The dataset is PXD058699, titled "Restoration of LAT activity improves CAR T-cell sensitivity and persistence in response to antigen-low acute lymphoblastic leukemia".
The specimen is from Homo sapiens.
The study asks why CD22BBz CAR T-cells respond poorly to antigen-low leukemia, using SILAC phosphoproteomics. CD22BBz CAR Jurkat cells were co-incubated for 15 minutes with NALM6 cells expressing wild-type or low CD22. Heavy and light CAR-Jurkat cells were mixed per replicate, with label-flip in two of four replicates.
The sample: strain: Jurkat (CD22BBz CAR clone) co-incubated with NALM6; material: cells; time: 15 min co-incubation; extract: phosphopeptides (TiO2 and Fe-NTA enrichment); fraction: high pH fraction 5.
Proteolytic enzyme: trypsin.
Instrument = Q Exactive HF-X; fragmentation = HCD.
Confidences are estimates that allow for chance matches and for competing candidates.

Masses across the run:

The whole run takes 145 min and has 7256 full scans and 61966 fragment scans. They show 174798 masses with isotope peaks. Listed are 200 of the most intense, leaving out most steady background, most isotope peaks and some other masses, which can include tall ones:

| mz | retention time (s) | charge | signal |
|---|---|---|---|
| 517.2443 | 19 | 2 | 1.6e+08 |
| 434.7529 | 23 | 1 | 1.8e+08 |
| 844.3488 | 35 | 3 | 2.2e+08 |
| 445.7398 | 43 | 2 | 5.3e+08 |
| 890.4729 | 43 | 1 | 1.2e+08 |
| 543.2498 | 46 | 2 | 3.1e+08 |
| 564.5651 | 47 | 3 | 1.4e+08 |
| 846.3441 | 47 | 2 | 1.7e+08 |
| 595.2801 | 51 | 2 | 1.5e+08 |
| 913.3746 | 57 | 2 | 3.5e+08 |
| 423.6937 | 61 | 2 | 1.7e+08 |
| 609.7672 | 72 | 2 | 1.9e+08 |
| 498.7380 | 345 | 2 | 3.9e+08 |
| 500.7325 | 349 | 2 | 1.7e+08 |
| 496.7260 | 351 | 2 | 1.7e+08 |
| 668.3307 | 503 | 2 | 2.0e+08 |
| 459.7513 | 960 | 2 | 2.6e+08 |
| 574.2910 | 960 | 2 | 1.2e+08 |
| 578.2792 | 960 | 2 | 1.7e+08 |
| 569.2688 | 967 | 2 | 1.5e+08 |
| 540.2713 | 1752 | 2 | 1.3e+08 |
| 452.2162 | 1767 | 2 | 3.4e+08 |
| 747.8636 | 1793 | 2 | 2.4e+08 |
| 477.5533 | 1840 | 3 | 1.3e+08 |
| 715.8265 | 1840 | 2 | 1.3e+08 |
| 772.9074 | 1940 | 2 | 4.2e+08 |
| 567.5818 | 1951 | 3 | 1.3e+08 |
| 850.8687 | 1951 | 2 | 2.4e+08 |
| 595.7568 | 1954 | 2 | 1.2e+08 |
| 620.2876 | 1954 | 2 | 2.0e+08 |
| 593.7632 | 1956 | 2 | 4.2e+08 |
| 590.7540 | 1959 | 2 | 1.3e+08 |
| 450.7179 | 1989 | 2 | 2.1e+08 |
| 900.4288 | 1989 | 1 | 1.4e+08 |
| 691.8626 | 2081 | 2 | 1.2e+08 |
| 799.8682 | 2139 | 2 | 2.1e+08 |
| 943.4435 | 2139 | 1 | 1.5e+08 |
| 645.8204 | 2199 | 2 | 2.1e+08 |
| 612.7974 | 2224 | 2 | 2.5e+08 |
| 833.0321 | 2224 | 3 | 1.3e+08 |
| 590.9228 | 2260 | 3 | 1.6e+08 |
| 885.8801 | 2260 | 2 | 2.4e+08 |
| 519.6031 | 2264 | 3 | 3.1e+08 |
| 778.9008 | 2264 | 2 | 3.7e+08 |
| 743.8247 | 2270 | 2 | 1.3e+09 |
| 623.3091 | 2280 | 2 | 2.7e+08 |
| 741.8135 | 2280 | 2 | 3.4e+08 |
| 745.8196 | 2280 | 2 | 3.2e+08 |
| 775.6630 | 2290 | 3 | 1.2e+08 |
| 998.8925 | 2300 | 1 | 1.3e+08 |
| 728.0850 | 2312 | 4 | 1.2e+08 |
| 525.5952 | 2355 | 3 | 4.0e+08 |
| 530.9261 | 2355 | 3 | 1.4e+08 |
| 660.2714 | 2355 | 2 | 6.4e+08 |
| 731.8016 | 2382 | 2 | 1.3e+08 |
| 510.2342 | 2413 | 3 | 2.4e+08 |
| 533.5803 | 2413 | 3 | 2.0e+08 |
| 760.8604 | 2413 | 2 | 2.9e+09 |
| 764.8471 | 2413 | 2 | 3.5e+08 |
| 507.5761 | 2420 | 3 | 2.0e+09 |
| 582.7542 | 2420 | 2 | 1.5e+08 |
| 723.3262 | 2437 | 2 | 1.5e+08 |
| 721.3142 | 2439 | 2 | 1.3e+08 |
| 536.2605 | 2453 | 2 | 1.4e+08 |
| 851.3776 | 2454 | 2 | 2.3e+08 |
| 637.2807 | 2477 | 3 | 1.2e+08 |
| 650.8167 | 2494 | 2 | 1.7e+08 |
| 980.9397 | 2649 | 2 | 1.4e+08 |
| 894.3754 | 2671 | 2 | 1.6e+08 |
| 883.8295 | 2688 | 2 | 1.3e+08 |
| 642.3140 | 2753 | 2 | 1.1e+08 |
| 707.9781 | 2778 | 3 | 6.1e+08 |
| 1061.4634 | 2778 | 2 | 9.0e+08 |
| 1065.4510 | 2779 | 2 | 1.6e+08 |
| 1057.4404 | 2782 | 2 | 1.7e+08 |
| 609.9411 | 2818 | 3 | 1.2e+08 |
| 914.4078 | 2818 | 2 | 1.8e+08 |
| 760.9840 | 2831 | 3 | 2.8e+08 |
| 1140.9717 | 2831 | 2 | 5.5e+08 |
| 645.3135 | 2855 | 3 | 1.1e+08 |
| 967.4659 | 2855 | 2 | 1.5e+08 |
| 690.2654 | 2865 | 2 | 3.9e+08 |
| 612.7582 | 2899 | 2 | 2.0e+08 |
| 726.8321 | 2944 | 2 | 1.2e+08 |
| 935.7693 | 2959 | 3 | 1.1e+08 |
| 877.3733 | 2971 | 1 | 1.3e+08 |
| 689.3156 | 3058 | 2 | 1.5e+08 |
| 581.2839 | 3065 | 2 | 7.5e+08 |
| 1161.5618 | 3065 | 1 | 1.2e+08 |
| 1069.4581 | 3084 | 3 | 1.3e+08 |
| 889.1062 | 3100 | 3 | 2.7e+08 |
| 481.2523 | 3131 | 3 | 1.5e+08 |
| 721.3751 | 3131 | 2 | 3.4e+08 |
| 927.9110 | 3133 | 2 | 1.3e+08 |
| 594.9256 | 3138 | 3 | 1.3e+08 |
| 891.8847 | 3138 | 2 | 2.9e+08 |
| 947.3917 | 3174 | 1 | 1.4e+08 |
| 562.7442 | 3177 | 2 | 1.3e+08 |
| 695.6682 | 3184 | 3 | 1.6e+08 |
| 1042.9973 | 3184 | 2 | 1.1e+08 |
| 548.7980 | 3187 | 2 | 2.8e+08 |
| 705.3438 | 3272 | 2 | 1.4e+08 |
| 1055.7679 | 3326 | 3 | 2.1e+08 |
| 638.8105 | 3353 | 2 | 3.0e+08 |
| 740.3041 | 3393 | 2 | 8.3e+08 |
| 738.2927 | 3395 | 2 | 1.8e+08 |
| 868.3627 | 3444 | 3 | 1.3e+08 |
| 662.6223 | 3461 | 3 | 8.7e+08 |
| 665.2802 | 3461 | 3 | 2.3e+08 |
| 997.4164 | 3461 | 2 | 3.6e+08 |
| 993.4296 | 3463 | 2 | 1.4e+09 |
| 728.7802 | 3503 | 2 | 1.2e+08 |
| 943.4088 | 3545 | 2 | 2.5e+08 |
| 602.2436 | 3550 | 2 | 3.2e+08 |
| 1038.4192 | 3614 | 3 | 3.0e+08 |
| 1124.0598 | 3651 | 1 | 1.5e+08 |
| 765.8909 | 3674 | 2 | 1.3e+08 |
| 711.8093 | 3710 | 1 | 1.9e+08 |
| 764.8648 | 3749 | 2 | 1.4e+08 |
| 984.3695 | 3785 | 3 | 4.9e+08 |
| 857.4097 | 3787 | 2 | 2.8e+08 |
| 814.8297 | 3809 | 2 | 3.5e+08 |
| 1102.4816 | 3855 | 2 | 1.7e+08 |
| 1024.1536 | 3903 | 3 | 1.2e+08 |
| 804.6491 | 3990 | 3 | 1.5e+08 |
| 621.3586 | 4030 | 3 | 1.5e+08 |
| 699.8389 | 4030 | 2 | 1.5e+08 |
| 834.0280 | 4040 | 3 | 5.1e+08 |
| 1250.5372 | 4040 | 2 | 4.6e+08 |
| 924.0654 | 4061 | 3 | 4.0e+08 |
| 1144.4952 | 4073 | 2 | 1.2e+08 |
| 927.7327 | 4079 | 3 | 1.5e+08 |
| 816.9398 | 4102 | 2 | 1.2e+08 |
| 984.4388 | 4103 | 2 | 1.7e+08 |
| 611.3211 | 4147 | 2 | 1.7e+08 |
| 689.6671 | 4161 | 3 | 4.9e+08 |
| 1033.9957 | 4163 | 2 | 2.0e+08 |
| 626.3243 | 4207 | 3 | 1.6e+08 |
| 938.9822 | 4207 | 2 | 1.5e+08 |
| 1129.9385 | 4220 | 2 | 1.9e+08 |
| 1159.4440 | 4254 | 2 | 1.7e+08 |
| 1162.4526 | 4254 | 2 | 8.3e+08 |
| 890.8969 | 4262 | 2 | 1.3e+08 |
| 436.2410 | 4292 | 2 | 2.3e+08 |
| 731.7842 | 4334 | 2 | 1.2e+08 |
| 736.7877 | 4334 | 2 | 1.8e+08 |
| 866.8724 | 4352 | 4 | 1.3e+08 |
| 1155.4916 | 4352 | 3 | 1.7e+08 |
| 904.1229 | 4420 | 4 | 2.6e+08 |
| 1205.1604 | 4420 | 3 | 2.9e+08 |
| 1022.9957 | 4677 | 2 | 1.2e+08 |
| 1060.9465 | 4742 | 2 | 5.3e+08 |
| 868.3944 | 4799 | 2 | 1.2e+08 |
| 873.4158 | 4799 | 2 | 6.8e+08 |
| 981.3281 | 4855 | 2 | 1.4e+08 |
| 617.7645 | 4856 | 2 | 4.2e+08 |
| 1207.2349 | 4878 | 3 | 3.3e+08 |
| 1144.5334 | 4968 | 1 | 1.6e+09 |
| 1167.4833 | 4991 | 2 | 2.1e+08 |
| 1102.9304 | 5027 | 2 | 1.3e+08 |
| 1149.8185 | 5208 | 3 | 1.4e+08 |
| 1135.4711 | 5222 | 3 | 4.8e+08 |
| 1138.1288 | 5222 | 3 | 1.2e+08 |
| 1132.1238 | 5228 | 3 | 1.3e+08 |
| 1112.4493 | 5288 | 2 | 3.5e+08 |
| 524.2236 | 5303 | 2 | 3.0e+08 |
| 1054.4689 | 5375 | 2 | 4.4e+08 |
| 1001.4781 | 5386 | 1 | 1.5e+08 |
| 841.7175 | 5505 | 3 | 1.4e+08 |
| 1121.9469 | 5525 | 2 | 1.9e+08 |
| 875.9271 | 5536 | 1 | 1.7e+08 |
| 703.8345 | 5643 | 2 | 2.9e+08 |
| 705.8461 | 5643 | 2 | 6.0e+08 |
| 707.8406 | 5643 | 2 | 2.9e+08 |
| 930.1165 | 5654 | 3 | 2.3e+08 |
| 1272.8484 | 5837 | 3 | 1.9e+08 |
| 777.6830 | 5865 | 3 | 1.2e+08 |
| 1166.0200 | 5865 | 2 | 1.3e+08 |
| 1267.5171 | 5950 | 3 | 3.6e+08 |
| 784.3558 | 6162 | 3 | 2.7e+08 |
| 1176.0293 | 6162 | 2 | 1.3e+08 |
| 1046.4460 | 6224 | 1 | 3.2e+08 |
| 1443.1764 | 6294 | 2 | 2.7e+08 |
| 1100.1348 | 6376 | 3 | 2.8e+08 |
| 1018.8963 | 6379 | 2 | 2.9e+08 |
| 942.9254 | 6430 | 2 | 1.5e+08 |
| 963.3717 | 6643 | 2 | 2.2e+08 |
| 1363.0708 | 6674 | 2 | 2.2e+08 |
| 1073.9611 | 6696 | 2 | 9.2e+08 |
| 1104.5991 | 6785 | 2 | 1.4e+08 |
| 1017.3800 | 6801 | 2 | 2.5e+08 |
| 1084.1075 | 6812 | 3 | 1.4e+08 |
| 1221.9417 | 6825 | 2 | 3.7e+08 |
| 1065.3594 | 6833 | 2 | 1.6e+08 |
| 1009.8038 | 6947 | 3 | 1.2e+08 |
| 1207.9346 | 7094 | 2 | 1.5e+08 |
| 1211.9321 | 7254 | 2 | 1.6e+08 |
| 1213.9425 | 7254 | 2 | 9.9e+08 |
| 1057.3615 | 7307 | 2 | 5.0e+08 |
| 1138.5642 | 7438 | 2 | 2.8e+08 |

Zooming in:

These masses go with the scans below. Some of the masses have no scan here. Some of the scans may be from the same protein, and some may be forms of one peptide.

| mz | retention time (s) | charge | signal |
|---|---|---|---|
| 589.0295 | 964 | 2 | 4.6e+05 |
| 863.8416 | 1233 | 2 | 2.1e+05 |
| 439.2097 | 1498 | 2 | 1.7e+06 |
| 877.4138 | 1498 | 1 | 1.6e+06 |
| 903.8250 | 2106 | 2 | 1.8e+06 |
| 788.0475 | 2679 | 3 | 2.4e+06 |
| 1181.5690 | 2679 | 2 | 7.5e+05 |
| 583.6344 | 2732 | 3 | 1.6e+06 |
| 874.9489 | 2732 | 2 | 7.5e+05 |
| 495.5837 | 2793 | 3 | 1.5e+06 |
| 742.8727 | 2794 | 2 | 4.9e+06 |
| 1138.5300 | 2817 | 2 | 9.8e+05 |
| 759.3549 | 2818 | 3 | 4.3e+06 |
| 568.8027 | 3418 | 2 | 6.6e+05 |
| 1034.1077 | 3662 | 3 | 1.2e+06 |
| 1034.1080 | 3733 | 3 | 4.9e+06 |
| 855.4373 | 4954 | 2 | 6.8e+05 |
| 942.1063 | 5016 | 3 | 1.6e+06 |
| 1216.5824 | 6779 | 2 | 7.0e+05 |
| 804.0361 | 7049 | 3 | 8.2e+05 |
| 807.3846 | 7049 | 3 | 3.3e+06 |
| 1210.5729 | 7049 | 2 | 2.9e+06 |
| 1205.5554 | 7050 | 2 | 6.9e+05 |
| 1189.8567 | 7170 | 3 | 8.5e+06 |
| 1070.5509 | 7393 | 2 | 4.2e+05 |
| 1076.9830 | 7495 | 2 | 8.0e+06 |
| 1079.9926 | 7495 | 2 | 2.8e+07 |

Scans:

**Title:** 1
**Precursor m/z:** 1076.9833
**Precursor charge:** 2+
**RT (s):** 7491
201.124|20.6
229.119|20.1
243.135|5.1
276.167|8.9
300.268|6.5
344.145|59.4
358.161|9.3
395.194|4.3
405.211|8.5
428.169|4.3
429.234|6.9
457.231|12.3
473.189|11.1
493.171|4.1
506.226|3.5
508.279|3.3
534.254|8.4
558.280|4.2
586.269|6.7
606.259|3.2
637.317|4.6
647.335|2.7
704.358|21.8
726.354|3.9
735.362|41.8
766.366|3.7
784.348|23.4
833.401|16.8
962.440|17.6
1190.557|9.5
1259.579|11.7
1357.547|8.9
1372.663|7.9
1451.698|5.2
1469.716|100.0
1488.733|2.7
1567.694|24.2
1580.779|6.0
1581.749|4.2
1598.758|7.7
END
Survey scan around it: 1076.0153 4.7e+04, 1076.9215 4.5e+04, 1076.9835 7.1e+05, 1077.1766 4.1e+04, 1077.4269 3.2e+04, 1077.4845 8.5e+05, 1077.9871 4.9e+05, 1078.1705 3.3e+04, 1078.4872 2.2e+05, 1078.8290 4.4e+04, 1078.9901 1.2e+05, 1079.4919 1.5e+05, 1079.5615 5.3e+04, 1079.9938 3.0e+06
Top hit: DLDLEPLS(+79.97)DLEEGLEETR [near certain, 99%]
Source protein: Lysine-specific demethylase 5A (KDM5A, P29375)
Interpreted peaks: 201.124: a2, 229.119: b2, 243.135: internal LE, 276.167: y2, 344.145: b3, 358.161: internal DLE, 405.211: y3, 429.234: a4, 457.231: b4, 493.171: internal PLS(+79.97)D, 534.254: y4, 558.280: a5, 586.269: b5, 647.335: y5, 704.358: y6, 735.362: y13-H3PO4^2, 784.348: y13^2, 833.401: y7, 962.440: y8, 1190.557: y10, 1259.579: y11-H3PO4, 1357.547: y11, 1372.663: y12-H3PO4, 1469.716: y13-H3PO4, 1567.694: y13, 1598.758: y14-H3PO4

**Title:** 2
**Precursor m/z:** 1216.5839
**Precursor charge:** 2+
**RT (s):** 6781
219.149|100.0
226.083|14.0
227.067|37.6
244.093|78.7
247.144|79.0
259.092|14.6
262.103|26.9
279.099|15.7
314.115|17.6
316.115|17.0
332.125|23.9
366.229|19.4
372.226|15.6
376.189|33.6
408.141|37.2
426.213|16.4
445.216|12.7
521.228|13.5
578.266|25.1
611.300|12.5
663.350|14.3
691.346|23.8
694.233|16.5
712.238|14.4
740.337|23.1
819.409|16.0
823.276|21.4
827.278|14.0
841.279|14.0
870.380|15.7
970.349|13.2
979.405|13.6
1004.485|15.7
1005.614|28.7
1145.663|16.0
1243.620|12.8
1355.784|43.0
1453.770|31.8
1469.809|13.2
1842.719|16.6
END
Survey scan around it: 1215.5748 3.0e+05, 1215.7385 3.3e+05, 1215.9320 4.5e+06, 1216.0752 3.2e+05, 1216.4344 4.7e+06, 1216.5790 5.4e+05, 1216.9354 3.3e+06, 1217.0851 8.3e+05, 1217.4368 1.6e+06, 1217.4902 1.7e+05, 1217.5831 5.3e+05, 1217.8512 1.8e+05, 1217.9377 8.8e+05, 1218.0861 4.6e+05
Top hit: DYEIESQNPLASPTNT(+79.97)LLGSAK(+4.03) [toss-up, 40%] or DYEIESQNPLAS(+79.97)PTNTLLGSAK(+4.03) [long shot, 30%] or DYEIESQNPLASPT(+79.97)NTLLGSAK(+4.03) [long shot, 15%]
The site of the modification is ambiguous.
Source protein: FMR1-interacting protein NUFIP2 (NUFIP2, Q7Z417)
Interpreted peaks under the best match: 279.099: b2, 366.229: y4, 408.141: b3, 521.228: b4, 979.405: b8, 1145.663: y12-H3PO4, 1243.620: y12, 1355.784: y14-H3PO4, 1453.770: y14, 1469.809: y15-H3PO4

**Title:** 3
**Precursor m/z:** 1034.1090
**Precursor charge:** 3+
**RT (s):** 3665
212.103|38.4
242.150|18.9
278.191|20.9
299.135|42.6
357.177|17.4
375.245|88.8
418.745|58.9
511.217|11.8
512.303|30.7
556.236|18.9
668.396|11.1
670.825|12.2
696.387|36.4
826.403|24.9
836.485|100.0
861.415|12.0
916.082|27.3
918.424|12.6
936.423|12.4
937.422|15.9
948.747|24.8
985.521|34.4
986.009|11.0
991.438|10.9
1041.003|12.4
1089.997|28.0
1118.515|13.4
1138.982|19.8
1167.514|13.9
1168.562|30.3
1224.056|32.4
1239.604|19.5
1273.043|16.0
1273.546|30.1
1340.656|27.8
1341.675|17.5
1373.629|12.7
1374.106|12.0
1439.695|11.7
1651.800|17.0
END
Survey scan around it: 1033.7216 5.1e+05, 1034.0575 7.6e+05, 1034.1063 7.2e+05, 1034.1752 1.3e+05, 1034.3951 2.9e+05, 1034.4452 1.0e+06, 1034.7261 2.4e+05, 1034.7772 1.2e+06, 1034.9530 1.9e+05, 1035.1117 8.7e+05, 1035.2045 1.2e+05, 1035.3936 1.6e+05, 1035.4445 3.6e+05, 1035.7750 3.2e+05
Top hit: AGEPNSPDAEEANS(+79.97)PDVTAGC(+57.02)DPAGVHPPR(+6.02) [very likely, 90%]
Source protein: RNA cytosine C(5)-methyltransferase NSUN2 (NSUN2, Q08J23)
Interpreted peaks: 212.103: internal PN, 278.191: y2, 299.135: internal PNS, 375.245: y3, 418.745: y8^2, 511.217: internal PNSPD, 512.303: y4, 556.236: b6, 668.396: y6, 670.825: y13^2, 826.403: y16^2, 836.485: y8, 1168.562: y11, 1224.056: y24-H3PO4^2, 1239.604: y12, 1273.043: y24^2, 1273.546: y24^2+i, 1340.656: y13, 1651.800: y16

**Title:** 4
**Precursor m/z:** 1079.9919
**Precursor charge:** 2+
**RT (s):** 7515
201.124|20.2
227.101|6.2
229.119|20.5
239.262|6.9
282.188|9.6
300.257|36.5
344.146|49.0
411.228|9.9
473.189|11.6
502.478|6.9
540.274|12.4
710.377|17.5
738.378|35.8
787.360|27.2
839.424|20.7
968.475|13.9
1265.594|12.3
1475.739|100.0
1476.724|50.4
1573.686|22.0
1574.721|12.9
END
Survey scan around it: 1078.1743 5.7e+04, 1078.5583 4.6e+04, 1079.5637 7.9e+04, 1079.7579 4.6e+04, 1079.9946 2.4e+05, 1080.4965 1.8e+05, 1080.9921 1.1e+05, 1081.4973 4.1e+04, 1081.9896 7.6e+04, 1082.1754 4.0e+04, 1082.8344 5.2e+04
Relative to scan 1, the neutral mass is about 6.02 Da heavier. Recurring here: that scan's b2 and b3. Moved by the same mass: scan 1's y2 to 282.188, y3 to 411.228, y4 to 540.274, y6 to 710.377, y7 to 839.424.
Top hit: DLDLEPLS(+79.97)DLEEGLEETR(+6.02) [near certain, 99%]
Source protein: Lysine-specific demethylase 5A (KDM5A, P29375)
Interpreted peaks: 201.124: a2, 227.101: internal EP, 229.119: b2, 282.188: y2, 344.146: b3, 411.228: y3, 540.274: y4, 710.377: y6, 738.378: y13-H3PO4^2, 787.360: y13^2, 839.424: y7, 968.475: y8, 1265.594: y11-H3PO4, 1475.739: y13-H3PO4

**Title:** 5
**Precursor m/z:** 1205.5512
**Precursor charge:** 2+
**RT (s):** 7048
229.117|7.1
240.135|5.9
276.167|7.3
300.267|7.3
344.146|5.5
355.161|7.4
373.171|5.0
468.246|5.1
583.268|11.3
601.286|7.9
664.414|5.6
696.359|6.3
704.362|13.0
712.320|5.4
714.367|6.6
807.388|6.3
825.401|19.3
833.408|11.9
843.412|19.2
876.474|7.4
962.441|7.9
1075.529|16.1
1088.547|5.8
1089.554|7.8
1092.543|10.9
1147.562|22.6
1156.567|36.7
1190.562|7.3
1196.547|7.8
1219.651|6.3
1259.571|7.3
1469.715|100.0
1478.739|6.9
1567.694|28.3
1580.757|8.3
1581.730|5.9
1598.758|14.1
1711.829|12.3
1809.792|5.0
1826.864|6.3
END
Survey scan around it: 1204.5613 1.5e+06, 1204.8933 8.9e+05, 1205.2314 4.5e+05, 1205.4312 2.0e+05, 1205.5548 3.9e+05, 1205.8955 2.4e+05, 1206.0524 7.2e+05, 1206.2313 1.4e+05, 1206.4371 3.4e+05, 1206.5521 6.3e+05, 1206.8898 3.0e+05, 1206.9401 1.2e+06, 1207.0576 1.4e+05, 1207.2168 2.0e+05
Against scan 1, this peptide measures about 257.14 Da heavier. The peaks in common include that scan's y2, y6, y7, y8, y10 and y13. Moved by the same mass: scan 1's b3 to 601.286 (b5 here), b4 to 714.367 (b6 here), b5 to 843.412 (b7 here).
Top hit: EKDLDLEPLS(+79.97)DLEEGLEETR [near certain, 99%]
Source protein: Lysine-specific demethylase 5A (KDM5A, P29375)
Interpreted peaks: 229.117: internal DL, 240.135: b2-H2O, 276.167: y2, 344.146: internal DLD, 355.161: b3-H2O, 373.171: b3, 468.246: b4-H2O, 583.268: b5-H2O, 601.286: b5, 696.359: b6-H2O, 704.362: y6, 714.367: b6, 825.401: b7-H2O, 833.408: y7, 843.412: b7, 962.441: y8, 1075.529: y9, 1156.567: prec-H3PO4^2, 1190.562: y10, 1196.547: prec-H2O^2, 1259.571: y11-H3PO4, 1469.715: y13-H3PO4, 1567.694: y13, 1598.758: y14-H3PO4, 1711.829: y15-H3PO4, 1809.792: y15, 1826.864: y16-H3PO4

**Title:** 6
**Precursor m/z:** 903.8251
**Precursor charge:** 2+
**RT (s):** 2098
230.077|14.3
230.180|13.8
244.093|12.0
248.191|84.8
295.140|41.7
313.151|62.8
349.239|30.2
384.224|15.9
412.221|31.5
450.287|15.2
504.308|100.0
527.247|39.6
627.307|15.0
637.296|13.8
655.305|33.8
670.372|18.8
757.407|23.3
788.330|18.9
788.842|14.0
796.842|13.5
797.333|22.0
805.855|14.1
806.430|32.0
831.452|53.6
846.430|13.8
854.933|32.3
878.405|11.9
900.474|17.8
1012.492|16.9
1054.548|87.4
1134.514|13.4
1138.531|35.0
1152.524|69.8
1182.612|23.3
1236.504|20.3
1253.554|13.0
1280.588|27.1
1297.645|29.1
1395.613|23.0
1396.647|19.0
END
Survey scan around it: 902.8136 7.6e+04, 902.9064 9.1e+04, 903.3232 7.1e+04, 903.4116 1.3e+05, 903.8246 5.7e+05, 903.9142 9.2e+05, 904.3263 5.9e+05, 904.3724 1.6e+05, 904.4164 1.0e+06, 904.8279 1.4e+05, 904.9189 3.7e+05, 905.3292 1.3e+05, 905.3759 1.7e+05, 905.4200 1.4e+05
Top hit: GADNDGS(+79.97)GS(+79.97)ESGYTTPK(+4.03) [very likely, 95%]
Source protein: FMR1-interacting protein NUFIP2 (NUFIP2, Q7Z417)
Interpreted peaks: 230.180: y2-H2O, 244.093: b3, 248.191: y2, 349.239: y3, 450.287: y4, 670.372: y6, 757.407: y7, 1012.492: y10-H3PO4, 1236.504: y12-H3PO4

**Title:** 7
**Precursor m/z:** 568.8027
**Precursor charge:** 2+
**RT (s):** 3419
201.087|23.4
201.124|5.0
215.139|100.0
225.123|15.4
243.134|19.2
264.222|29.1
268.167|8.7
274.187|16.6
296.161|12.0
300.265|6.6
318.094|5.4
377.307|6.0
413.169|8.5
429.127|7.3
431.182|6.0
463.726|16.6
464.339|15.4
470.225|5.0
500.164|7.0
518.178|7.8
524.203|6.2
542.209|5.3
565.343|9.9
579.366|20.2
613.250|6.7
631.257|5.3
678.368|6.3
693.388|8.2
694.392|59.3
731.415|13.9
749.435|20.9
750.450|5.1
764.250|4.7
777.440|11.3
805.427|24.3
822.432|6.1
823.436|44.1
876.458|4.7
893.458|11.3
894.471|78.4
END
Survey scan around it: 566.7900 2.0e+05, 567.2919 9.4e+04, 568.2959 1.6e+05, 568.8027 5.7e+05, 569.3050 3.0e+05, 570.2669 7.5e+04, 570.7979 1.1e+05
Top hit: ELAEDDSILK(+4.03) [near certain, 99%]
Source protein: ATP synthase F(0) complex subunit e, mitochondrial (ATP5ME, P56385)
Interpreted peaks: 201.087: internal AE, 201.124: internal SI, 215.139: a2, 225.123: b2-H2O, 243.134: b2, 264.222: y2, 296.161: b3-H2O, 318.094: internal DDS, 377.307: y3, 464.339: y4, 579.366: y5, 694.392: y6, 805.427: y7-H2O, 823.436: y7, 876.458: y8-H2O, 894.471: y8

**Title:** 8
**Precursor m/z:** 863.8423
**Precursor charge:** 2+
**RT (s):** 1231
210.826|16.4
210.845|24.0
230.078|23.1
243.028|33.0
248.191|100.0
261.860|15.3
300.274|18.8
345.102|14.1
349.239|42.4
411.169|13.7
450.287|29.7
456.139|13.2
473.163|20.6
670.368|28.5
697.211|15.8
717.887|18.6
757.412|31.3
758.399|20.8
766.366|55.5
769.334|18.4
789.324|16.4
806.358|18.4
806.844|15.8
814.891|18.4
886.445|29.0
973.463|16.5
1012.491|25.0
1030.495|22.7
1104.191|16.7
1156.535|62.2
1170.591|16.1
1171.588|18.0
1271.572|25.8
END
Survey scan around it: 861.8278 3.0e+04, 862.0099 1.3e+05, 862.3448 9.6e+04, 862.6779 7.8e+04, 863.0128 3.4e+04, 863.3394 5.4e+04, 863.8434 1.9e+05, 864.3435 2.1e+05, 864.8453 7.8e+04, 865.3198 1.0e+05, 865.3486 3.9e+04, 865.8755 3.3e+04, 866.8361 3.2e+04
Against scan 6, this peptide measures about 79.97 Da lighter. Recurring here: scan 6's y2, y3, y4, y6 and y7.
Top hit: GADNDGS(+79.97)GSESGYTTPK(+4.03) [very likely, 90%] or GADNDGSGS(+79.97)ESGYTTPK(+4.03) [long shot, 10%]
The site of the modification is ambiguous.
Source protein: FMR1-interacting protein NUFIP2 (NUFIP2, Q7Z417)
Interpreted peaks under the best match: 230.078: internal DN, 248.191: y2, 345.102: internal DND, 349.239: y3, 450.287: y4, 456.139: b5-NH3, 473.163: b5, 670.368: y6, 757.412: y7, 886.445: y8, 1012.491: y10-H2O, 1030.495: y10, 1156.535: y12-H3PO4, 1271.572: y13-H3PO4

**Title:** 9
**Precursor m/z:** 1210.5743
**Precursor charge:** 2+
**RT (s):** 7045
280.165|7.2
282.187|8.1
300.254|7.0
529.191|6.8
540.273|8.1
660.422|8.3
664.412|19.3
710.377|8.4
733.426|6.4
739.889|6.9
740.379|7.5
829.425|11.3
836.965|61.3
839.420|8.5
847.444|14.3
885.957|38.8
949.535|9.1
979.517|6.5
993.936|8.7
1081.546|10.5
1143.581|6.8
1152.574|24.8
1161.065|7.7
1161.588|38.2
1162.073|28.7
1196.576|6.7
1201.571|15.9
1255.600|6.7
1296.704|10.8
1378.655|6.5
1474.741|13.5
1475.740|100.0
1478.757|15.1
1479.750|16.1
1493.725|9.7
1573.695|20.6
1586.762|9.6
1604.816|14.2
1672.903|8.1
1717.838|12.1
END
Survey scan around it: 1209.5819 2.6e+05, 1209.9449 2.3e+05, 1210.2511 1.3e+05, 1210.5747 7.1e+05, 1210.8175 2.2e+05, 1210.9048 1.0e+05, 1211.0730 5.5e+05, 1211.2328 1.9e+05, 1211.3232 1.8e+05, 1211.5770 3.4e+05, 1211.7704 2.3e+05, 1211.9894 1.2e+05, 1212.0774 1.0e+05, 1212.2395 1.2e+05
Compared with scan 4, this peptide measures about 261.16 Da heavier. Recurring here: scan 4's y2, y4, y6 and y7.
Top hit: EK(+4.03)DLDLEPLS(+79.97)DLEEGLEETR(+6.02) [very likely, 90%]
Source protein: Lysine-specific demethylase 5A (KDM5A, P29375)
Interpreted peaks: 282.187: y2, 540.273: y4, 710.377: y6, 829.425: b7-H2O, 839.420: y7, 1081.546: y9, 1161.588: prec-H3PO4^2, 1196.576: y10, 1201.571: prec-H2O^2, 1475.740: y13-H3PO4, 1573.695: y13

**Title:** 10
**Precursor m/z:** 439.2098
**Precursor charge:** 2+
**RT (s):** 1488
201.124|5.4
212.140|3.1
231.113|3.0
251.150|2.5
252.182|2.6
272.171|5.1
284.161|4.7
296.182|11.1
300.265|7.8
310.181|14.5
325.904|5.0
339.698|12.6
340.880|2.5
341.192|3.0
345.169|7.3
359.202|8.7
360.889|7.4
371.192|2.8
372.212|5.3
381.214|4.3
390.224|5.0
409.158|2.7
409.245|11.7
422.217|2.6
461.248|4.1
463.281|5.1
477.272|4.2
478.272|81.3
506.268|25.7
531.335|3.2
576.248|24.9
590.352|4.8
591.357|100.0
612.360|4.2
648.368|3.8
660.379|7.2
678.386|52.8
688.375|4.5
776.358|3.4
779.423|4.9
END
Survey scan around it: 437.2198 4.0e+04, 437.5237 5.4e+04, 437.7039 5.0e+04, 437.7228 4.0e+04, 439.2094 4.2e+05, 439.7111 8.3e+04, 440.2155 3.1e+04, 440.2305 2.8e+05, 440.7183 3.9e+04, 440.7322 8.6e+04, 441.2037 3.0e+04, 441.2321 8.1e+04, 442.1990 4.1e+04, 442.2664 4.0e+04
Top hit: TSIS(+79.97)VER(+6.02) [near certain, 99%]
Source protein: B2 bradykinin receptor (BDKRB2, P30411)
Interpreted peaks: 201.124: internal SI, 284.161: b3-H2O, 296.182: y5-H3PO4^2, 310.181: y2, 339.698: y6-H3PO4^2, 345.169: y5^2, 371.192: b4-H3PO4, 390.224: prec-H3PO4^2, 409.245: y3, 478.272: y4-H3PO4, 576.248: y4, 591.357: y5-H3PO4, 678.386: y6-H3PO4, 776.358: y6

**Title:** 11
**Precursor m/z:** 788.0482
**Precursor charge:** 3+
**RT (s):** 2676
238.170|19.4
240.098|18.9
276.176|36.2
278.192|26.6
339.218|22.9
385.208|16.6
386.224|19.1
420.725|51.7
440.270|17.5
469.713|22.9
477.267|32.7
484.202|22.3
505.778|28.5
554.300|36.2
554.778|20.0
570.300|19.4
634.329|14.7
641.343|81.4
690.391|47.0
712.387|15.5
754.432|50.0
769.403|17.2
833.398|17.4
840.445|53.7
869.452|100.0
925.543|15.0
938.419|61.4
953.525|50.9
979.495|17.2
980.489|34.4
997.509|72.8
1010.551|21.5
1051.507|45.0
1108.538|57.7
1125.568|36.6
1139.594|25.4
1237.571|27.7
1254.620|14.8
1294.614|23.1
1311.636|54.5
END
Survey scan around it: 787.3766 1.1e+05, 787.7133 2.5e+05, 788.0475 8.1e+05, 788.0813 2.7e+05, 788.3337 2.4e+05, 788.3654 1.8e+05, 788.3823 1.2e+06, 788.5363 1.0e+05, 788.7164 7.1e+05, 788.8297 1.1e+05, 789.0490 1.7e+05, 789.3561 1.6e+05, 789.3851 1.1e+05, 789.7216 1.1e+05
Top hit: S(+79.97)PGR(+6.02)PTQGALGEQQDLSNTTSK(+4.03) [near certain, 98%]
Source protein: Transcriptional activator GLI3 (GLI3, P10071)
Interpreted peaks: 238.170: y2, 339.218: y3, 385.208: b8-H3PO4^2, 386.224: b4-H3PO4, 420.725: b9-H3PO4^2, 440.270: y4, 469.713: b9^2, 477.267: b10-H3PO4^2, 484.202: b4, 505.778: b11-H3PO4^2, 554.778: y10-NH3^2, 570.300: b12-H3PO4^2, 634.329: b13-H3PO4^2, 641.343: y6, 712.387: b7-H3PO4, 754.432: y7, 769.403: b8-H3PO4, 840.445: b9-H3PO4, 869.452: y8, 938.419: b9, 953.525: b10-H3PO4, 979.495: y9-H2O, 980.489: y9-NH3, 997.509: y9, 1010.551: b11-H3PO4, 1051.507: b10, 1108.538: b11, 1125.568: y10, 1139.594: b12-H3PO4, 1237.571: b12, 1254.620: y11, 1294.614: y12-NH3, 1311.636: y12

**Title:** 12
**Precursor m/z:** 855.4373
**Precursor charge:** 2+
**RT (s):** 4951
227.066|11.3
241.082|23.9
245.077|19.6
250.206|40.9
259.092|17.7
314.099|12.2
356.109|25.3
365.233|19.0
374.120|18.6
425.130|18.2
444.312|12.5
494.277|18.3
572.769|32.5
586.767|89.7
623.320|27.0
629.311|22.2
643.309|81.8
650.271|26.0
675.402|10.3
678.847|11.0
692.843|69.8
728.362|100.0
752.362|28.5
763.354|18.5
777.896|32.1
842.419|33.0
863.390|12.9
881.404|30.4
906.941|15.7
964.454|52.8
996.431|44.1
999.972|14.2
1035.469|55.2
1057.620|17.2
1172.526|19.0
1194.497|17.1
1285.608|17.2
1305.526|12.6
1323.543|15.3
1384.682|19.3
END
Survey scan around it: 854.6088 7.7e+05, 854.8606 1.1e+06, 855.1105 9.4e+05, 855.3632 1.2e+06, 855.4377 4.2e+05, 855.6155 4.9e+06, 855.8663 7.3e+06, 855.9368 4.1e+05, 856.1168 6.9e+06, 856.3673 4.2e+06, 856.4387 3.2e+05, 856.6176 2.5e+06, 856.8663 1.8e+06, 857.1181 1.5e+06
Top hit: no reliable match

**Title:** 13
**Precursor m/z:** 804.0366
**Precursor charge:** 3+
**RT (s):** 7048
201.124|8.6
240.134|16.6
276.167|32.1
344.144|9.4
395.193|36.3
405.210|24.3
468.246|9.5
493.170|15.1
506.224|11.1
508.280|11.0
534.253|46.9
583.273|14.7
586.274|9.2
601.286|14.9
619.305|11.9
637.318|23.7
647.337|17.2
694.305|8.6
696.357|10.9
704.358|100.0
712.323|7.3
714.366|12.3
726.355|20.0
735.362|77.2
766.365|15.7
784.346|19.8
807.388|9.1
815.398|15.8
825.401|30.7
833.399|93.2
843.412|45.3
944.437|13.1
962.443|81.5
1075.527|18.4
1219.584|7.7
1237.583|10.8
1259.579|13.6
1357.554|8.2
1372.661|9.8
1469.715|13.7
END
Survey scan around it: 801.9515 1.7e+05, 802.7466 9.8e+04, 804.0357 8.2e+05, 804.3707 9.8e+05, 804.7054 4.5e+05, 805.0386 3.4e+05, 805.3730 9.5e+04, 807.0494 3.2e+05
Same neutral mass as scan 5, at another charge and at about the same time. Recurring here: scan 5's b5, b6, b7, y2, y6, y7, y8 and y9.
Top hit: EKDLDLEPLS(+79.97)DLEEGLEETR [near certain, 99%]
Source protein: Lysine-specific demethylase 5A (KDM5A, P29375)
Interpreted peaks: 240.134: b2-H2O, 276.167: y2, 344.144: internal DLD, 405.210: y3, 468.246: b4-H2O, 493.170: internal PLS(+79.97)D, 534.253: y4, 583.273: b5-H2O, 601.286: b5, 619.305: b11-H3PO4^2, 647.337: y5, 696.357: b6-H2O, 704.358: y6, 714.366: b6, 735.362: y13-H3PO4^2, 784.346: y13^2, 815.398: y7-H2O, 825.401: b7-H2O, 833.399: y7, 843.412: b7, 944.437: y8-H2O, 962.443: y8, 1075.527: y9, 1259.579: y11-H3PO4, 1357.554: y11, 1372.661: y12-H3PO4, 1469.715: y13-H3PO4

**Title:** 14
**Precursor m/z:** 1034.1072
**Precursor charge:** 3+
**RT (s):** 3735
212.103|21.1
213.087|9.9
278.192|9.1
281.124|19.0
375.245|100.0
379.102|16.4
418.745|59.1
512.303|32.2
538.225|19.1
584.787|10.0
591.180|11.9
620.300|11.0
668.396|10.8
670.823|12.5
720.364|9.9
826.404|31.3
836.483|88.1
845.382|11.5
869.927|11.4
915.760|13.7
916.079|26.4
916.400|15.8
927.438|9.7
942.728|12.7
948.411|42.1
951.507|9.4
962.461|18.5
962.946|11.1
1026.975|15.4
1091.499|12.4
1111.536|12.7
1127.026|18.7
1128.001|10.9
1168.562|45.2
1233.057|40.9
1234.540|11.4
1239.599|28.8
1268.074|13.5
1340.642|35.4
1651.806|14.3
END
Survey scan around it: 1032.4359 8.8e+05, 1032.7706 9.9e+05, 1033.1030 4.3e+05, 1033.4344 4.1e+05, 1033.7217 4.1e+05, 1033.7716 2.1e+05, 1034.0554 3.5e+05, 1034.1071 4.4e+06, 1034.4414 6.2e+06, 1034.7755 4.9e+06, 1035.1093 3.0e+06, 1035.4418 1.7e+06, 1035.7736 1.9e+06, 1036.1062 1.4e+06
Same precursor as scan 3. A modification may sit on another residue here, which would move the fragments between the two sites. Shared peaks include scan 3's y8, y8^2, y11, y12, y13, y13^2, y16 and y16^2.
Top hit: AGEPNS(+79.97)PDAEEANSPDVTAGC(+57.02)DPAGVHPPR(+6.02) [near certain, 99%]
Source protein: RNA cytosine C(5)-methyltransferase NSUN2 (NSUN2, Q08J23)
Interpreted peaks: 212.103: internal PN, 213.087: internal PD, 278.192: y2, 375.245: y3, 379.102: internal PNS(+79.97), 418.745: y8^2, 512.303: y4, 538.225: b6-H3PO4, 584.787: y11^2, 591.180: internal PNS(+79.97)PD, 620.300: y12^2, 668.396: y6, 670.823: y13^2, 720.364: y14^2, 826.404: y16^2, 836.483: y8, 869.927: y17^2, 948.411: y27^3, 951.507: y9, 962.461: y19^2, 1026.975: y20^2, 1091.499: y21^2, 1111.536: y10, 1127.026: y22^2, 1168.562: y11, 1233.057: y24^2, 1239.599: y12, 1340.642: y13, 1651.806: y16

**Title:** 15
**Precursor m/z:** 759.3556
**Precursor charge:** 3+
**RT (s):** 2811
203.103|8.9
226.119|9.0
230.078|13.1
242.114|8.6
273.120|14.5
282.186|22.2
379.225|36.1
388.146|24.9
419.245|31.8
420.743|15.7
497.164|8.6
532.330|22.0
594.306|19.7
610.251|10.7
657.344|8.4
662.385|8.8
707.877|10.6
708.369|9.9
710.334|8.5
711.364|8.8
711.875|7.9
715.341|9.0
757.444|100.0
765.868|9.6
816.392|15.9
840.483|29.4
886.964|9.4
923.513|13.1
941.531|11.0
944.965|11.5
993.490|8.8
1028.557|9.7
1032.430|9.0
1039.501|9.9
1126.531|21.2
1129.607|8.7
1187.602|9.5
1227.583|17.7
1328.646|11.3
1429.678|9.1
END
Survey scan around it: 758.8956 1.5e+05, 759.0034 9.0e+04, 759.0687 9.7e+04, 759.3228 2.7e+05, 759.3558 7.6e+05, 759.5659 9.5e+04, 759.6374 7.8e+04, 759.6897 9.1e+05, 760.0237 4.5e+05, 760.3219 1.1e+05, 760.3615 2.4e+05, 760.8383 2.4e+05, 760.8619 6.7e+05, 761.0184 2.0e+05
Top hit: TGNDGSLTTTTTSTT(+79.97)PQLHTR(+6.02) [near certain, 98%]
Source protein: Tau-tubulin kinase 2 (TTBK2, Q6IQ55)
Interpreted peaks: 203.103: internal TT, 226.119: internal PQ, 230.078: internal ND, 273.120: b3, 282.186: y2, 379.225: y6^2, 388.146: b4, 419.245: y3, 420.743: y7-H3PO4^2, 532.330: y4, 715.341: y12^2, 757.444: y6, 765.868: y13^2, 816.392: y14^2, 840.483: y7-H3PO4, 941.531: y8-H3PO4, 944.965: y17^2, 1028.557: y9-H3PO4, 1039.501: y8, 1126.531: y9, 1129.607: y10-H3PO4, 1227.583: y10, 1328.646: y11, 1429.678: y12

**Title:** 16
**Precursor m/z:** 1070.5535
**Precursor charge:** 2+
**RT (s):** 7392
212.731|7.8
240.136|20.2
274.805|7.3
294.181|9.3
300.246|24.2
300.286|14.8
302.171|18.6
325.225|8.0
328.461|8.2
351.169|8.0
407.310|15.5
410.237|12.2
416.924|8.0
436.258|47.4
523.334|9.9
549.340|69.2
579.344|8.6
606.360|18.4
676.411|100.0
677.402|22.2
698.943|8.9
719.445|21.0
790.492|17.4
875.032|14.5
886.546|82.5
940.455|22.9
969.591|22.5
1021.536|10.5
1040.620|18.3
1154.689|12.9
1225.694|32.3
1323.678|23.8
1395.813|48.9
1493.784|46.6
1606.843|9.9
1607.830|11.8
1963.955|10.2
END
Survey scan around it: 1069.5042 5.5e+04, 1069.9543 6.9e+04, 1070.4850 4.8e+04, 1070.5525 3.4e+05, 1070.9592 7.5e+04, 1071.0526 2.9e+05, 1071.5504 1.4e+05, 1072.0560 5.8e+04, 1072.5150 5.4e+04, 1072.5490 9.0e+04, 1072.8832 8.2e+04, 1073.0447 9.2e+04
Top hit: LT(+79.97)PAAIGIANAT(+79.97)PIPGDLLR(+6.02) [near certain, 99%]
Source protein: Tau-tubulin kinase 2 (TTBK2, Q6IQ55)
Interpreted peaks: 240.136: internal PAA, 294.181: b3-H3PO4, 407.310: y3, 410.237: internal PAAIG, 436.258: b5-H3PO4, 549.340: b6-H3PO4, 606.360: b7-H3PO4, 676.411: y6, 719.445: b8-H3PO4, 790.492: b9-H3PO4, 886.546: y8, 969.591: y9-H3PO4, 1040.620: y10-H3PO4, 1225.694: y12-H3PO4, 1323.678: y12, 1395.813: y14-H3PO4, 1493.784: y14

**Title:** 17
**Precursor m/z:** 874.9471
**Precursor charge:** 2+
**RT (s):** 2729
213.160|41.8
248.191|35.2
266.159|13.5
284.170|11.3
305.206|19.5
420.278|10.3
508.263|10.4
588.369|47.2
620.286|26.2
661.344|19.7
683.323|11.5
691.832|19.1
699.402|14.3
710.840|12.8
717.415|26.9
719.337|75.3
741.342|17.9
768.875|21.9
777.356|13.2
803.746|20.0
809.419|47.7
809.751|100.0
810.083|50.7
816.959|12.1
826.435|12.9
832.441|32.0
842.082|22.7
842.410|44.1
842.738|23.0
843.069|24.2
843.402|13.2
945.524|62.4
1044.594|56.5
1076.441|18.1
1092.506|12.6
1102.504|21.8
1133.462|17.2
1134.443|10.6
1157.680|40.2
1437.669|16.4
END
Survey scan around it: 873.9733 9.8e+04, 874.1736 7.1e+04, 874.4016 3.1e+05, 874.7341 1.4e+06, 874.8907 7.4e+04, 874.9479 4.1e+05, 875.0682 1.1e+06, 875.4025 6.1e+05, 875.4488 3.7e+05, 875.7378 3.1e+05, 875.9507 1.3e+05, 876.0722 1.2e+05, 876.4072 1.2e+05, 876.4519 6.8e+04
Top hit: LVVPTHGNSSAAVST(+79.97)PK(+4.03) [toss-up, 45%] or LVVPTHGNSSAAVS(+79.97)TPK(+4.03) [long shot, 25%]
The site of the modification is ambiguous.
Source protein: Meiosis regulator and mRNA stability factor 1 (MARF1, Q9Y4F3), if the peptide is right
Interpreted peaks under the best match: 213.160: b2, 248.191: y2, 588.369: y6-H3PO4, 620.286: y12^2, 719.337: y14^2, 768.875: y15^2, 1102.504: y11, 1437.669: y14

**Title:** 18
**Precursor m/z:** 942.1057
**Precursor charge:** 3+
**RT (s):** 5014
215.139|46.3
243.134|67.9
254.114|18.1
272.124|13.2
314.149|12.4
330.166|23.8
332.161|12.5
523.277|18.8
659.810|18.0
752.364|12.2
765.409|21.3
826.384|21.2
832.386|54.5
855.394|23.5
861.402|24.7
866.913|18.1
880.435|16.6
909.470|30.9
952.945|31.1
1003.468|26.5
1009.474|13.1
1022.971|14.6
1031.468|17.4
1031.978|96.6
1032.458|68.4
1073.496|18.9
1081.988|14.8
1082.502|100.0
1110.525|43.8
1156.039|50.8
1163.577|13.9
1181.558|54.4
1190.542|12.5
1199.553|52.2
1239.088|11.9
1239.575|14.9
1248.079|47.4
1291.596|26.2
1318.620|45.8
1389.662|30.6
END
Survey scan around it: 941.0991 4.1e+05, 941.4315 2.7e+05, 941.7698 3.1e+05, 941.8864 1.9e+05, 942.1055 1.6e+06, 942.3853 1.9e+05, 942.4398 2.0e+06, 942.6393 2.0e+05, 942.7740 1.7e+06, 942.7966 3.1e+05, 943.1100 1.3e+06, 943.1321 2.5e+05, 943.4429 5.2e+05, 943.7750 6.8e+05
Top hit: LESPSFTGTGDTEIAHATEDLENNGSK(+4.03) [near certain, 99%]
Source protein: RNA cytosine C(5)-methyltransferase NSUN2 (NSUN2, Q08J23)
Interpreted peaks: 215.139: a2, 243.134: b2, 254.114: internal SPS-H2O, 272.124: internal SPS, 314.149: internal PSF-H2O, 330.166: b3, 332.161: internal PSF, 523.277: y5, 659.810: y12^2, 765.409: y7, 832.386: y24^3, 861.402: y25^3, 866.913: y16^2, 880.435: y8, 952.945: y18^2, 1003.468: y19^2, 1009.474: y9, 1022.971: y20-H2O^2, 1031.978: y20^2, 1073.496: y21-H2O^2, 1082.502: y21^2, 1110.525: y10, 1156.039: y22^2, 1181.558: y11, 1190.542: y23-H2O^2, 1199.553: y23^2, 1239.575: y24-NH3^2, 1248.079: y24^2, 1291.596: y25^2, 1318.620: y12, 1389.662: y13

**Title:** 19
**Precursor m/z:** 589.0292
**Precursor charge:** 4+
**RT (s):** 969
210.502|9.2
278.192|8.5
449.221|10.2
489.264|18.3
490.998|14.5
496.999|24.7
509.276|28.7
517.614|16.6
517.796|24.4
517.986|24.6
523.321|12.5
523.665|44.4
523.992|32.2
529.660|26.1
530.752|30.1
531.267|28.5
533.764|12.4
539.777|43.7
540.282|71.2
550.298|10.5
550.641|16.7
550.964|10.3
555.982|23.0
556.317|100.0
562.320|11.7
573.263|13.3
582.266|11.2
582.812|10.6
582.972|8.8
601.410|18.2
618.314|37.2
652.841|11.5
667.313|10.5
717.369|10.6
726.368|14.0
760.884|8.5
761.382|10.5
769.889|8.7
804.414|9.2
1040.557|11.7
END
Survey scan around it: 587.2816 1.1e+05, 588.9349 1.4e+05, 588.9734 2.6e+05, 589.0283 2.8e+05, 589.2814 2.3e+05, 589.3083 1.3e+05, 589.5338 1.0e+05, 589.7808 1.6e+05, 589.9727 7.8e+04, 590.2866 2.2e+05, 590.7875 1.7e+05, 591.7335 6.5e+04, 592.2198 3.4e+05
Top hit: R(+6.02)NS(+79.97)R(+6.02)TEEPTVASESVENGHR(+6.02) [toss-up, 50%] or R(+6.02)NSR(+6.02)T(+79.97)EEPTVASESVENGHR(+6.02) [long shot, 25%] or R(+6.02)NSR(+6.02)TEEPT(+79.97)VASESVENGHR(+6.02) [long shot, 15%]
The site of the modification is ambiguous.
Source protein: Nuclear receptor coactivator 6 (NCOA6, Q14686)
Interpreted peaks under the best match: 489.264: y4, 573.263: b9-H2O^2, 582.266: b9^2, 582.812: b10-H3PO4^2, 618.314: y5, 667.313: b11^2, 717.369: y6, 726.368: b13-H3PO4^2, 769.889: b14-H3PO4^2, 804.414: y7

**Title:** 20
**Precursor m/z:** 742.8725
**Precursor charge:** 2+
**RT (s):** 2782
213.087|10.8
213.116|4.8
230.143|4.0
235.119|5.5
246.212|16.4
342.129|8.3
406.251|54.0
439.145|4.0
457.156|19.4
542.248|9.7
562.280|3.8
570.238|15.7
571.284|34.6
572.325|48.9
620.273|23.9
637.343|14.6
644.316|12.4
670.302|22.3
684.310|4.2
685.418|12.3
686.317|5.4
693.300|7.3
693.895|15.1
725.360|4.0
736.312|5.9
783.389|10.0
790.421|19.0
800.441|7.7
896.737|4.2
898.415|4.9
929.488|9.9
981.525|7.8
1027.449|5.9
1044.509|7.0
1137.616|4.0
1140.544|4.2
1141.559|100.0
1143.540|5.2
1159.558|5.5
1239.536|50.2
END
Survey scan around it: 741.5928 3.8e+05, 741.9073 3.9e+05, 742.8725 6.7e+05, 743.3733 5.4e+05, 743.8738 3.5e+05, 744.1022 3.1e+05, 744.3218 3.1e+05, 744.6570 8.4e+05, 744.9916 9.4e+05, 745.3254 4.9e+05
Top hit: IK(+4.03)PDEDLPS(+79.97)PGAR(+6.02) [near certain, 99%]
Source protein: Transcriptional activator GLI3 (GLI3, P10071)
Interpreted peaks: 213.087: internal PD, 246.212: b2, 342.129: internal PDE, 406.251: y4, 457.156: internal PDED, 570.238: internal PDEDL, 571.284: y11-H3PO4^2, 572.325: y6-H3PO4, 620.273: y11^2, 637.343: y12-H3PO4^2, 670.302: y6, 783.389: y7, 800.441: y8-H3PO4, 898.415: y8, 929.488: y9-H3PO4, 981.525: b9-H3PO4, 1027.449: y9, 1044.509: y10-H3PO4, 1141.559: y11-H3PO4, 1239.536: y11

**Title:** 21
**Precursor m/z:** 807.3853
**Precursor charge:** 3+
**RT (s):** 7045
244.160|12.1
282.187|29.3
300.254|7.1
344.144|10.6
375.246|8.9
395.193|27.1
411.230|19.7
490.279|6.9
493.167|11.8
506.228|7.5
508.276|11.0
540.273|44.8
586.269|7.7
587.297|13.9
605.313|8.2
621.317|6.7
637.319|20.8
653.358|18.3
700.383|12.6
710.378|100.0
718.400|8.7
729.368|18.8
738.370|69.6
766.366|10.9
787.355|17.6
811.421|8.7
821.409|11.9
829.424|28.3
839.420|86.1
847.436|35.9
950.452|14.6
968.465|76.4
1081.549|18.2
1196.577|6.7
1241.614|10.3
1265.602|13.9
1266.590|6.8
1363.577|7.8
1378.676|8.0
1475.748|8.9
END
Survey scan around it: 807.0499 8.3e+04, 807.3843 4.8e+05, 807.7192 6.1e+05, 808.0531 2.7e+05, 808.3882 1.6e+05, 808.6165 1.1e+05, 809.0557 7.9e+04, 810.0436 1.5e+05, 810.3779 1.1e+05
The same neutral mass as scan 9, in a different charge state and at about the same time. Shared peaks include that scan's y2, y4, y6, y7, y9 and y10.
Top hit: EK(+4.03)DLDLEPLS(+79.97)DLEEGLEETR(+6.02) [near certain, 99%]
Source protein: Lysine-specific demethylase 5A (KDM5A, P29375)
Interpreted peaks: 244.160: b2-H2O, 282.187: y2, 344.144: internal DLD, 411.230: y3, 490.279: b4, 493.167: internal PLS(+79.97)D, 540.273: y4, 587.297: b5-H2O, 605.313: b5, 621.317: b11-H3PO4^2, 653.358: y5, 700.383: b6-H2O, 710.378: y6, 718.400: b6, 738.370: y13-H3PO4^2, 787.355: y13^2, 821.409: y7-H2O, 829.424: b7-H2O, 839.420: y7, 847.436: b7, 950.452: y8-H2O, 968.465: y8, 1081.549: y9, 1196.577: y10, 1241.614: b11-H3PO4, 1265.602: y11-H3PO4, 1363.577: y11, 1378.676: y12-H3PO4

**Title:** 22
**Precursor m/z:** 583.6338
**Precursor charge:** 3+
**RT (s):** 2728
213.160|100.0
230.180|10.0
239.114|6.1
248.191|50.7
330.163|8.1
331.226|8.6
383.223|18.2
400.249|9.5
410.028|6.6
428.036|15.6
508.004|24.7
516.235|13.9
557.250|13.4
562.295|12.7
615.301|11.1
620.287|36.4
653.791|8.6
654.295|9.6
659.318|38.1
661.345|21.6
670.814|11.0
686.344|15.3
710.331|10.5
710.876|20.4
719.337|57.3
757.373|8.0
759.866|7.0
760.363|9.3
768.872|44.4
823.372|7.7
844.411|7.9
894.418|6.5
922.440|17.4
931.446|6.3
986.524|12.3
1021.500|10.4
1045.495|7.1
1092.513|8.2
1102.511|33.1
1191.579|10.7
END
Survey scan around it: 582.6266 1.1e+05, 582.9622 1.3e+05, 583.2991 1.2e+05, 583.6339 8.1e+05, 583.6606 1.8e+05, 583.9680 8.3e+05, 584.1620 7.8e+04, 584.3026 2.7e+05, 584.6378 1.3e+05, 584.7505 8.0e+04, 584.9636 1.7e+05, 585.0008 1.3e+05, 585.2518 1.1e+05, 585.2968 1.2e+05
Top hit: LVVPTHGNSSAAVST(+79.97)PK(+4.03) [likely, 80%] or LVVPTHGNSSAAVS(+79.97)TPK(+4.03) [long shot, 15%]
The site of the modification is ambiguous.
Source protein: Meiosis regulator and mRNA stability factor 1 (MARF1, Q9Y4F3)
Interpreted peaks under the best match: 213.160: b2, 230.180: y2-H2O, 239.114: internal TH, 248.191: y2, 331.226: y3-H3PO4, 516.235: y4, 615.301: y5, 620.287: y12^2, 670.814: y13^2, 686.344: y6, 710.331: y14-H2O^2, 719.337: y14^2, 757.373: y7, 759.866: y15-H2O^2, 760.363: y15-NH3^2, 768.872: y15^2, 844.411: y8, 931.446: y9, 1045.495: y10, 1102.511: y11

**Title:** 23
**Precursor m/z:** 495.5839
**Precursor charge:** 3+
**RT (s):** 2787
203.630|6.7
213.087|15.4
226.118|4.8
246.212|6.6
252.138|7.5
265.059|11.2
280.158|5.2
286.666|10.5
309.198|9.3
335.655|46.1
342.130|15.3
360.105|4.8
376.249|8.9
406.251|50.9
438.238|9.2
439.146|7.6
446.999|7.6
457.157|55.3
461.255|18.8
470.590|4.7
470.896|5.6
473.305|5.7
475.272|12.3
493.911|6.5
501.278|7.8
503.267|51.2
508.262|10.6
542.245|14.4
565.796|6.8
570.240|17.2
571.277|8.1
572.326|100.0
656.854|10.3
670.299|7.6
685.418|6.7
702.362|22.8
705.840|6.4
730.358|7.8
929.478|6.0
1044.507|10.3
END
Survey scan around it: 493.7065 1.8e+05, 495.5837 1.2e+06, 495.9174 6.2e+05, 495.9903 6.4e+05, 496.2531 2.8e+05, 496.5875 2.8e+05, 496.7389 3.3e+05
Same neutral mass as scan 20, at another charge and at about the same time. Recurring here: that scan's b2, y4 and y6.
Top hit: IK(+4.03)PDEDLPS(+79.97)PGAR(+6.02) [near certain, 99%]
Source protein: Transcriptional activator GLI3 (GLI3, P10071)
Interpreted peaks: 203.630: y4^2, 213.087: internal PD, 226.118: internal PGA, 246.212: b2, 265.059: internal PS(+79.97), 286.666: y6-H3PO4^2, 309.198: y3, 335.655: y6^2, 342.130: internal PDE, 360.105: internal DED, 406.251: y4, 457.157: internal PDED, 475.272: y5-H3PO4, 570.240: internal PDEDL, 572.326: y6-H3PO4, 670.299: y6, 702.362: b6, 929.478: y9-H3PO4, 1044.507: y10-H3PO4

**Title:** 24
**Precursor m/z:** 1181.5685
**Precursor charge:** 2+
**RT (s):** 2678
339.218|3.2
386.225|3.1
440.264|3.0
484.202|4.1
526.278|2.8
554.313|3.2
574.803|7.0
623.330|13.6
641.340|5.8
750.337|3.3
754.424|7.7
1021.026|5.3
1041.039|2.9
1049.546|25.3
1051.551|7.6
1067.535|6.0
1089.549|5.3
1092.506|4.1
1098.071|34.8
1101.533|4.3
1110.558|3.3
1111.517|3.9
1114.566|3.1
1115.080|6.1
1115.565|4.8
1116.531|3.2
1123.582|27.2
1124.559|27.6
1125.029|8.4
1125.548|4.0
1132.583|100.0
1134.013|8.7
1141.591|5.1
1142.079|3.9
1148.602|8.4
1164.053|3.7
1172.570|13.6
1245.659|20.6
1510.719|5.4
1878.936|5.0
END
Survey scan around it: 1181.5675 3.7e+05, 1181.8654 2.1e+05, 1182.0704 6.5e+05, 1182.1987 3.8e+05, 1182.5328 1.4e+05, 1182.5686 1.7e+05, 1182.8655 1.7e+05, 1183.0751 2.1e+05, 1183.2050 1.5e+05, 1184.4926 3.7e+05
The same neutral mass as scan 11, in a different charge state and at about the same time. Shared peaks include scan 11's b4, y3, y4, y6 and y7.
Top hit: S(+79.97)PGR(+6.02)PTQGALGEQQDLSNTTSK(+4.03) [very likely, 90%]
Source protein: Transcriptional activator GLI3 (GLI3, P10071)
Interpreted peaks: 339.218: y3, 386.225: b4-H3PO4, 440.264: y4, 484.202: b4, 554.313: y5, 623.330: y6-H2O, 641.340: y6, 754.424: y7, 1021.026: y19^2, 1041.039: y20-NH3^2, 1049.546: y20^2, 1089.549: y21-NH3^2, 1098.071: y21^2, 1132.583: prec-H3PO4^2, 1172.570: prec-H2O^2, 1510.719: b15-H3PO4, 1878.936: y18

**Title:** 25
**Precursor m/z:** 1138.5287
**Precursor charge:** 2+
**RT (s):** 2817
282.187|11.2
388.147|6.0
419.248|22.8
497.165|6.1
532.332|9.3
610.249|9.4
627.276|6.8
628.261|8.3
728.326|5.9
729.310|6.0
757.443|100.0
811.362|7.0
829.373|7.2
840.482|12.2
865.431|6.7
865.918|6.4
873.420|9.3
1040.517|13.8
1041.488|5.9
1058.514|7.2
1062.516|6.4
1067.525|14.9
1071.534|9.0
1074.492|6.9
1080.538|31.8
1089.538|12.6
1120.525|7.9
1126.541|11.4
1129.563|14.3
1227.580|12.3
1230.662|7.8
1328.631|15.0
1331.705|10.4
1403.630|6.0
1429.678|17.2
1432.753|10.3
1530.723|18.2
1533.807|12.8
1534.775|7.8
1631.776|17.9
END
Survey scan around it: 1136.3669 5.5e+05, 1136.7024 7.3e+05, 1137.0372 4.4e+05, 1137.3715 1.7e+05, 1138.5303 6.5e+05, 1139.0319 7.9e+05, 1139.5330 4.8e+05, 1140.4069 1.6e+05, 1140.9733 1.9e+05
The same neutral mass as scan 15, in a different charge state and at about the same time. Shared peaks include scan 15's y2, y3, y4, y6, y9, y10, y11 and y12.
Top hit: TGNDGSLTTTTTSTT(+79.97)PQLHTR(+6.02) [very likely, 95%]
Source protein: Tau-tubulin kinase 2 (TTBK2, Q6IQ55)
Interpreted peaks: 282.187: y2, 388.147: b4, 419.248: y3, 532.332: y4, 627.276: b7-H2O, 628.261: b7-NH3, 728.326: b8-H2O, 729.310: b8-NH3, 757.443: y6, 829.373: b9-H2O, 840.482: y7-H3PO4, 1089.538: prec-H3PO4^2, 1126.541: y9, 1227.580: y10, 1230.662: y11-H3PO4, 1328.631: y11, 1331.705: y12-H3PO4, 1429.678: y12, 1432.753: y13-H3PO4, 1530.723: y13, 1533.807: y14-H3PO4, 1631.776: y14

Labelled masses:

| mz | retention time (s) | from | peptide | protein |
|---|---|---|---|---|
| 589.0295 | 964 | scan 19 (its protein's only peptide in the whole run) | R(+6.02)NS(+79.97)R(+6.02)TEEPTVASESVENGHR(+6.02) (site uncertain) | NCOA6 (rests on one peptide) |
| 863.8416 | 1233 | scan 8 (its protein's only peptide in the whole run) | GADNDGS(+79.97)GSESGYTTPK(+4.03) (site uncertain) | NUFIP2 (rests on one peptide) |
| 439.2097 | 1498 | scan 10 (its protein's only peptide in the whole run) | TSIS(+79.97)VER(+6.02) | BDKRB2 (rests on one peptide) |
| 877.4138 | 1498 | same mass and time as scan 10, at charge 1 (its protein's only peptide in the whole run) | TSIS(+79.97)VER(+6.02) | BDKRB2 (rests on one peptide) |
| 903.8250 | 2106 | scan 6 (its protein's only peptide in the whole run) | GADNDGS(+79.97)GS(+79.97)ESGYTTPK(+4.03) | NUFIP2 (rests on one peptide) |
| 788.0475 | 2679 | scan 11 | S(+79.97)PGR(+6.02)PTQGALGEQQDLSNTTSK(+4.03) | GLI3 |
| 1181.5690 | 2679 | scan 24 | S(+79.97)PGR(+6.02)PTQGALGEQQDLSNTTSK(+4.03) | GLI3 |
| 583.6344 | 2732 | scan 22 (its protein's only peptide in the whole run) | LVVPTHGNSSAAVST(+79.97)PK(+4.03) (site uncertain) | MARF1 (rests on one peptide) |
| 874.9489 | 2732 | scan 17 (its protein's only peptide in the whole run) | LVVPTHGNSSAAVST(+79.97)PK(+4.03) (only a guess) | MARF1, if the peptide is right (rests on one peptide) |
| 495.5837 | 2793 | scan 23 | IK(+4.03)PDEDLPS(+79.97)PGAR(+6.02) | GLI3 |
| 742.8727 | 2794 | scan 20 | IK(+4.03)PDEDLPS(+79.97)PGAR(+6.02) | GLI3 |
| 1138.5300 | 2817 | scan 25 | TGNDGSLTTTTTSTT(+79.97)PQLHTR(+6.02) | TTBK2 |
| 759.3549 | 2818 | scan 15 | TGNDGSLTTTTTSTT(+79.97)PQLHTR(+6.02) | TTBK2 |
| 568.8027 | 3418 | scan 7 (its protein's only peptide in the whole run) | ELAEDDSILK(+4.03) | ATP5ME (rests on one peptide) |
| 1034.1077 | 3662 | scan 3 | AGEPNSPDAEEANS(+79.97)PDVTAGC(+57.02)DPAGVHPPR(+6.02) | NSUN2 |
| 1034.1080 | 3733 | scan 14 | AGEPNS(+79.97)PDAEEANSPDVTAGC(+57.02)DPAGVHPPR(+6.02) | NSUN2 |
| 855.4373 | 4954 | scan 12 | not assigned | - |
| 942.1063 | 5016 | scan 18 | LESPSFTGTGDTEIAHATEDLENNGSK(+4.03) | NSUN2 |
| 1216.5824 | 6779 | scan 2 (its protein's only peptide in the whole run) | DYEIESQNPLASPTNT(+79.97)LLGSAK(+4.03) (site uncertain) | NUFIP2 (rests on one peptide) |
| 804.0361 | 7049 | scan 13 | EKDLDLEPLS(+79.97)DLEEGLEETR | KDM5A |
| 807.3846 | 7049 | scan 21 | EK(+4.03)DLDLEPLS(+79.97)DLEEGLEETR(+6.02) | KDM5A |
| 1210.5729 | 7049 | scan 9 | EK(+4.03)DLDLEPLS(+79.97)DLEEGLEETR(+6.02) | KDM5A |
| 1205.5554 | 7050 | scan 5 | EKDLDLEPLS(+79.97)DLEEGLEETR | KDM5A |
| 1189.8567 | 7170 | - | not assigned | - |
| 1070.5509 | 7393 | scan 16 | LT(+79.97)PAAIGIANAT(+79.97)PIPGDLLR(+6.02) | TTBK2 |
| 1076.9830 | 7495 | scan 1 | DLDLEPLS(+79.97)DLEEGLEETR | KDM5A |
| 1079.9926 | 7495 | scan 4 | DLDLEPLS(+79.97)DLEEGLEETR(+6.02) | KDM5A |

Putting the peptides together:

- Scans 1, 4, 5, 9, 13 and 21: 2 peptides of Lysine-specific demethylase 5A (KDM5A, P29375). These scans cover residues 1102-1121 of its 1690 residues.
- Scans 2, 6 and 8: 2 peptides of FMR1-interacting protein NUFIP2 (NUFIP2, Q7Z417). These scans cover residues 206-222 and 618-639 of its 695 residues.
- Scans 3, 14 and 18: 2 peptides of RNA cytosine C(5)-methyltransferase NSUN2 (NSUN2, Q08J23). These scans cover residues 471-497 and 738-767 of its 767 residues.
- Scans 11, 20, 23 and 24: 2 peptides of Transcriptional activator GLI3 (GLI3, P10071). These scans cover residues 437-449 and 664-685 of its 1580 residues.
- Scans 15, 16 and 25: 2 peptides of Tau-tubulin kinase 2 (TTBK2, Q6IQ55). These scans cover residues 300-340 of its 1244 residues.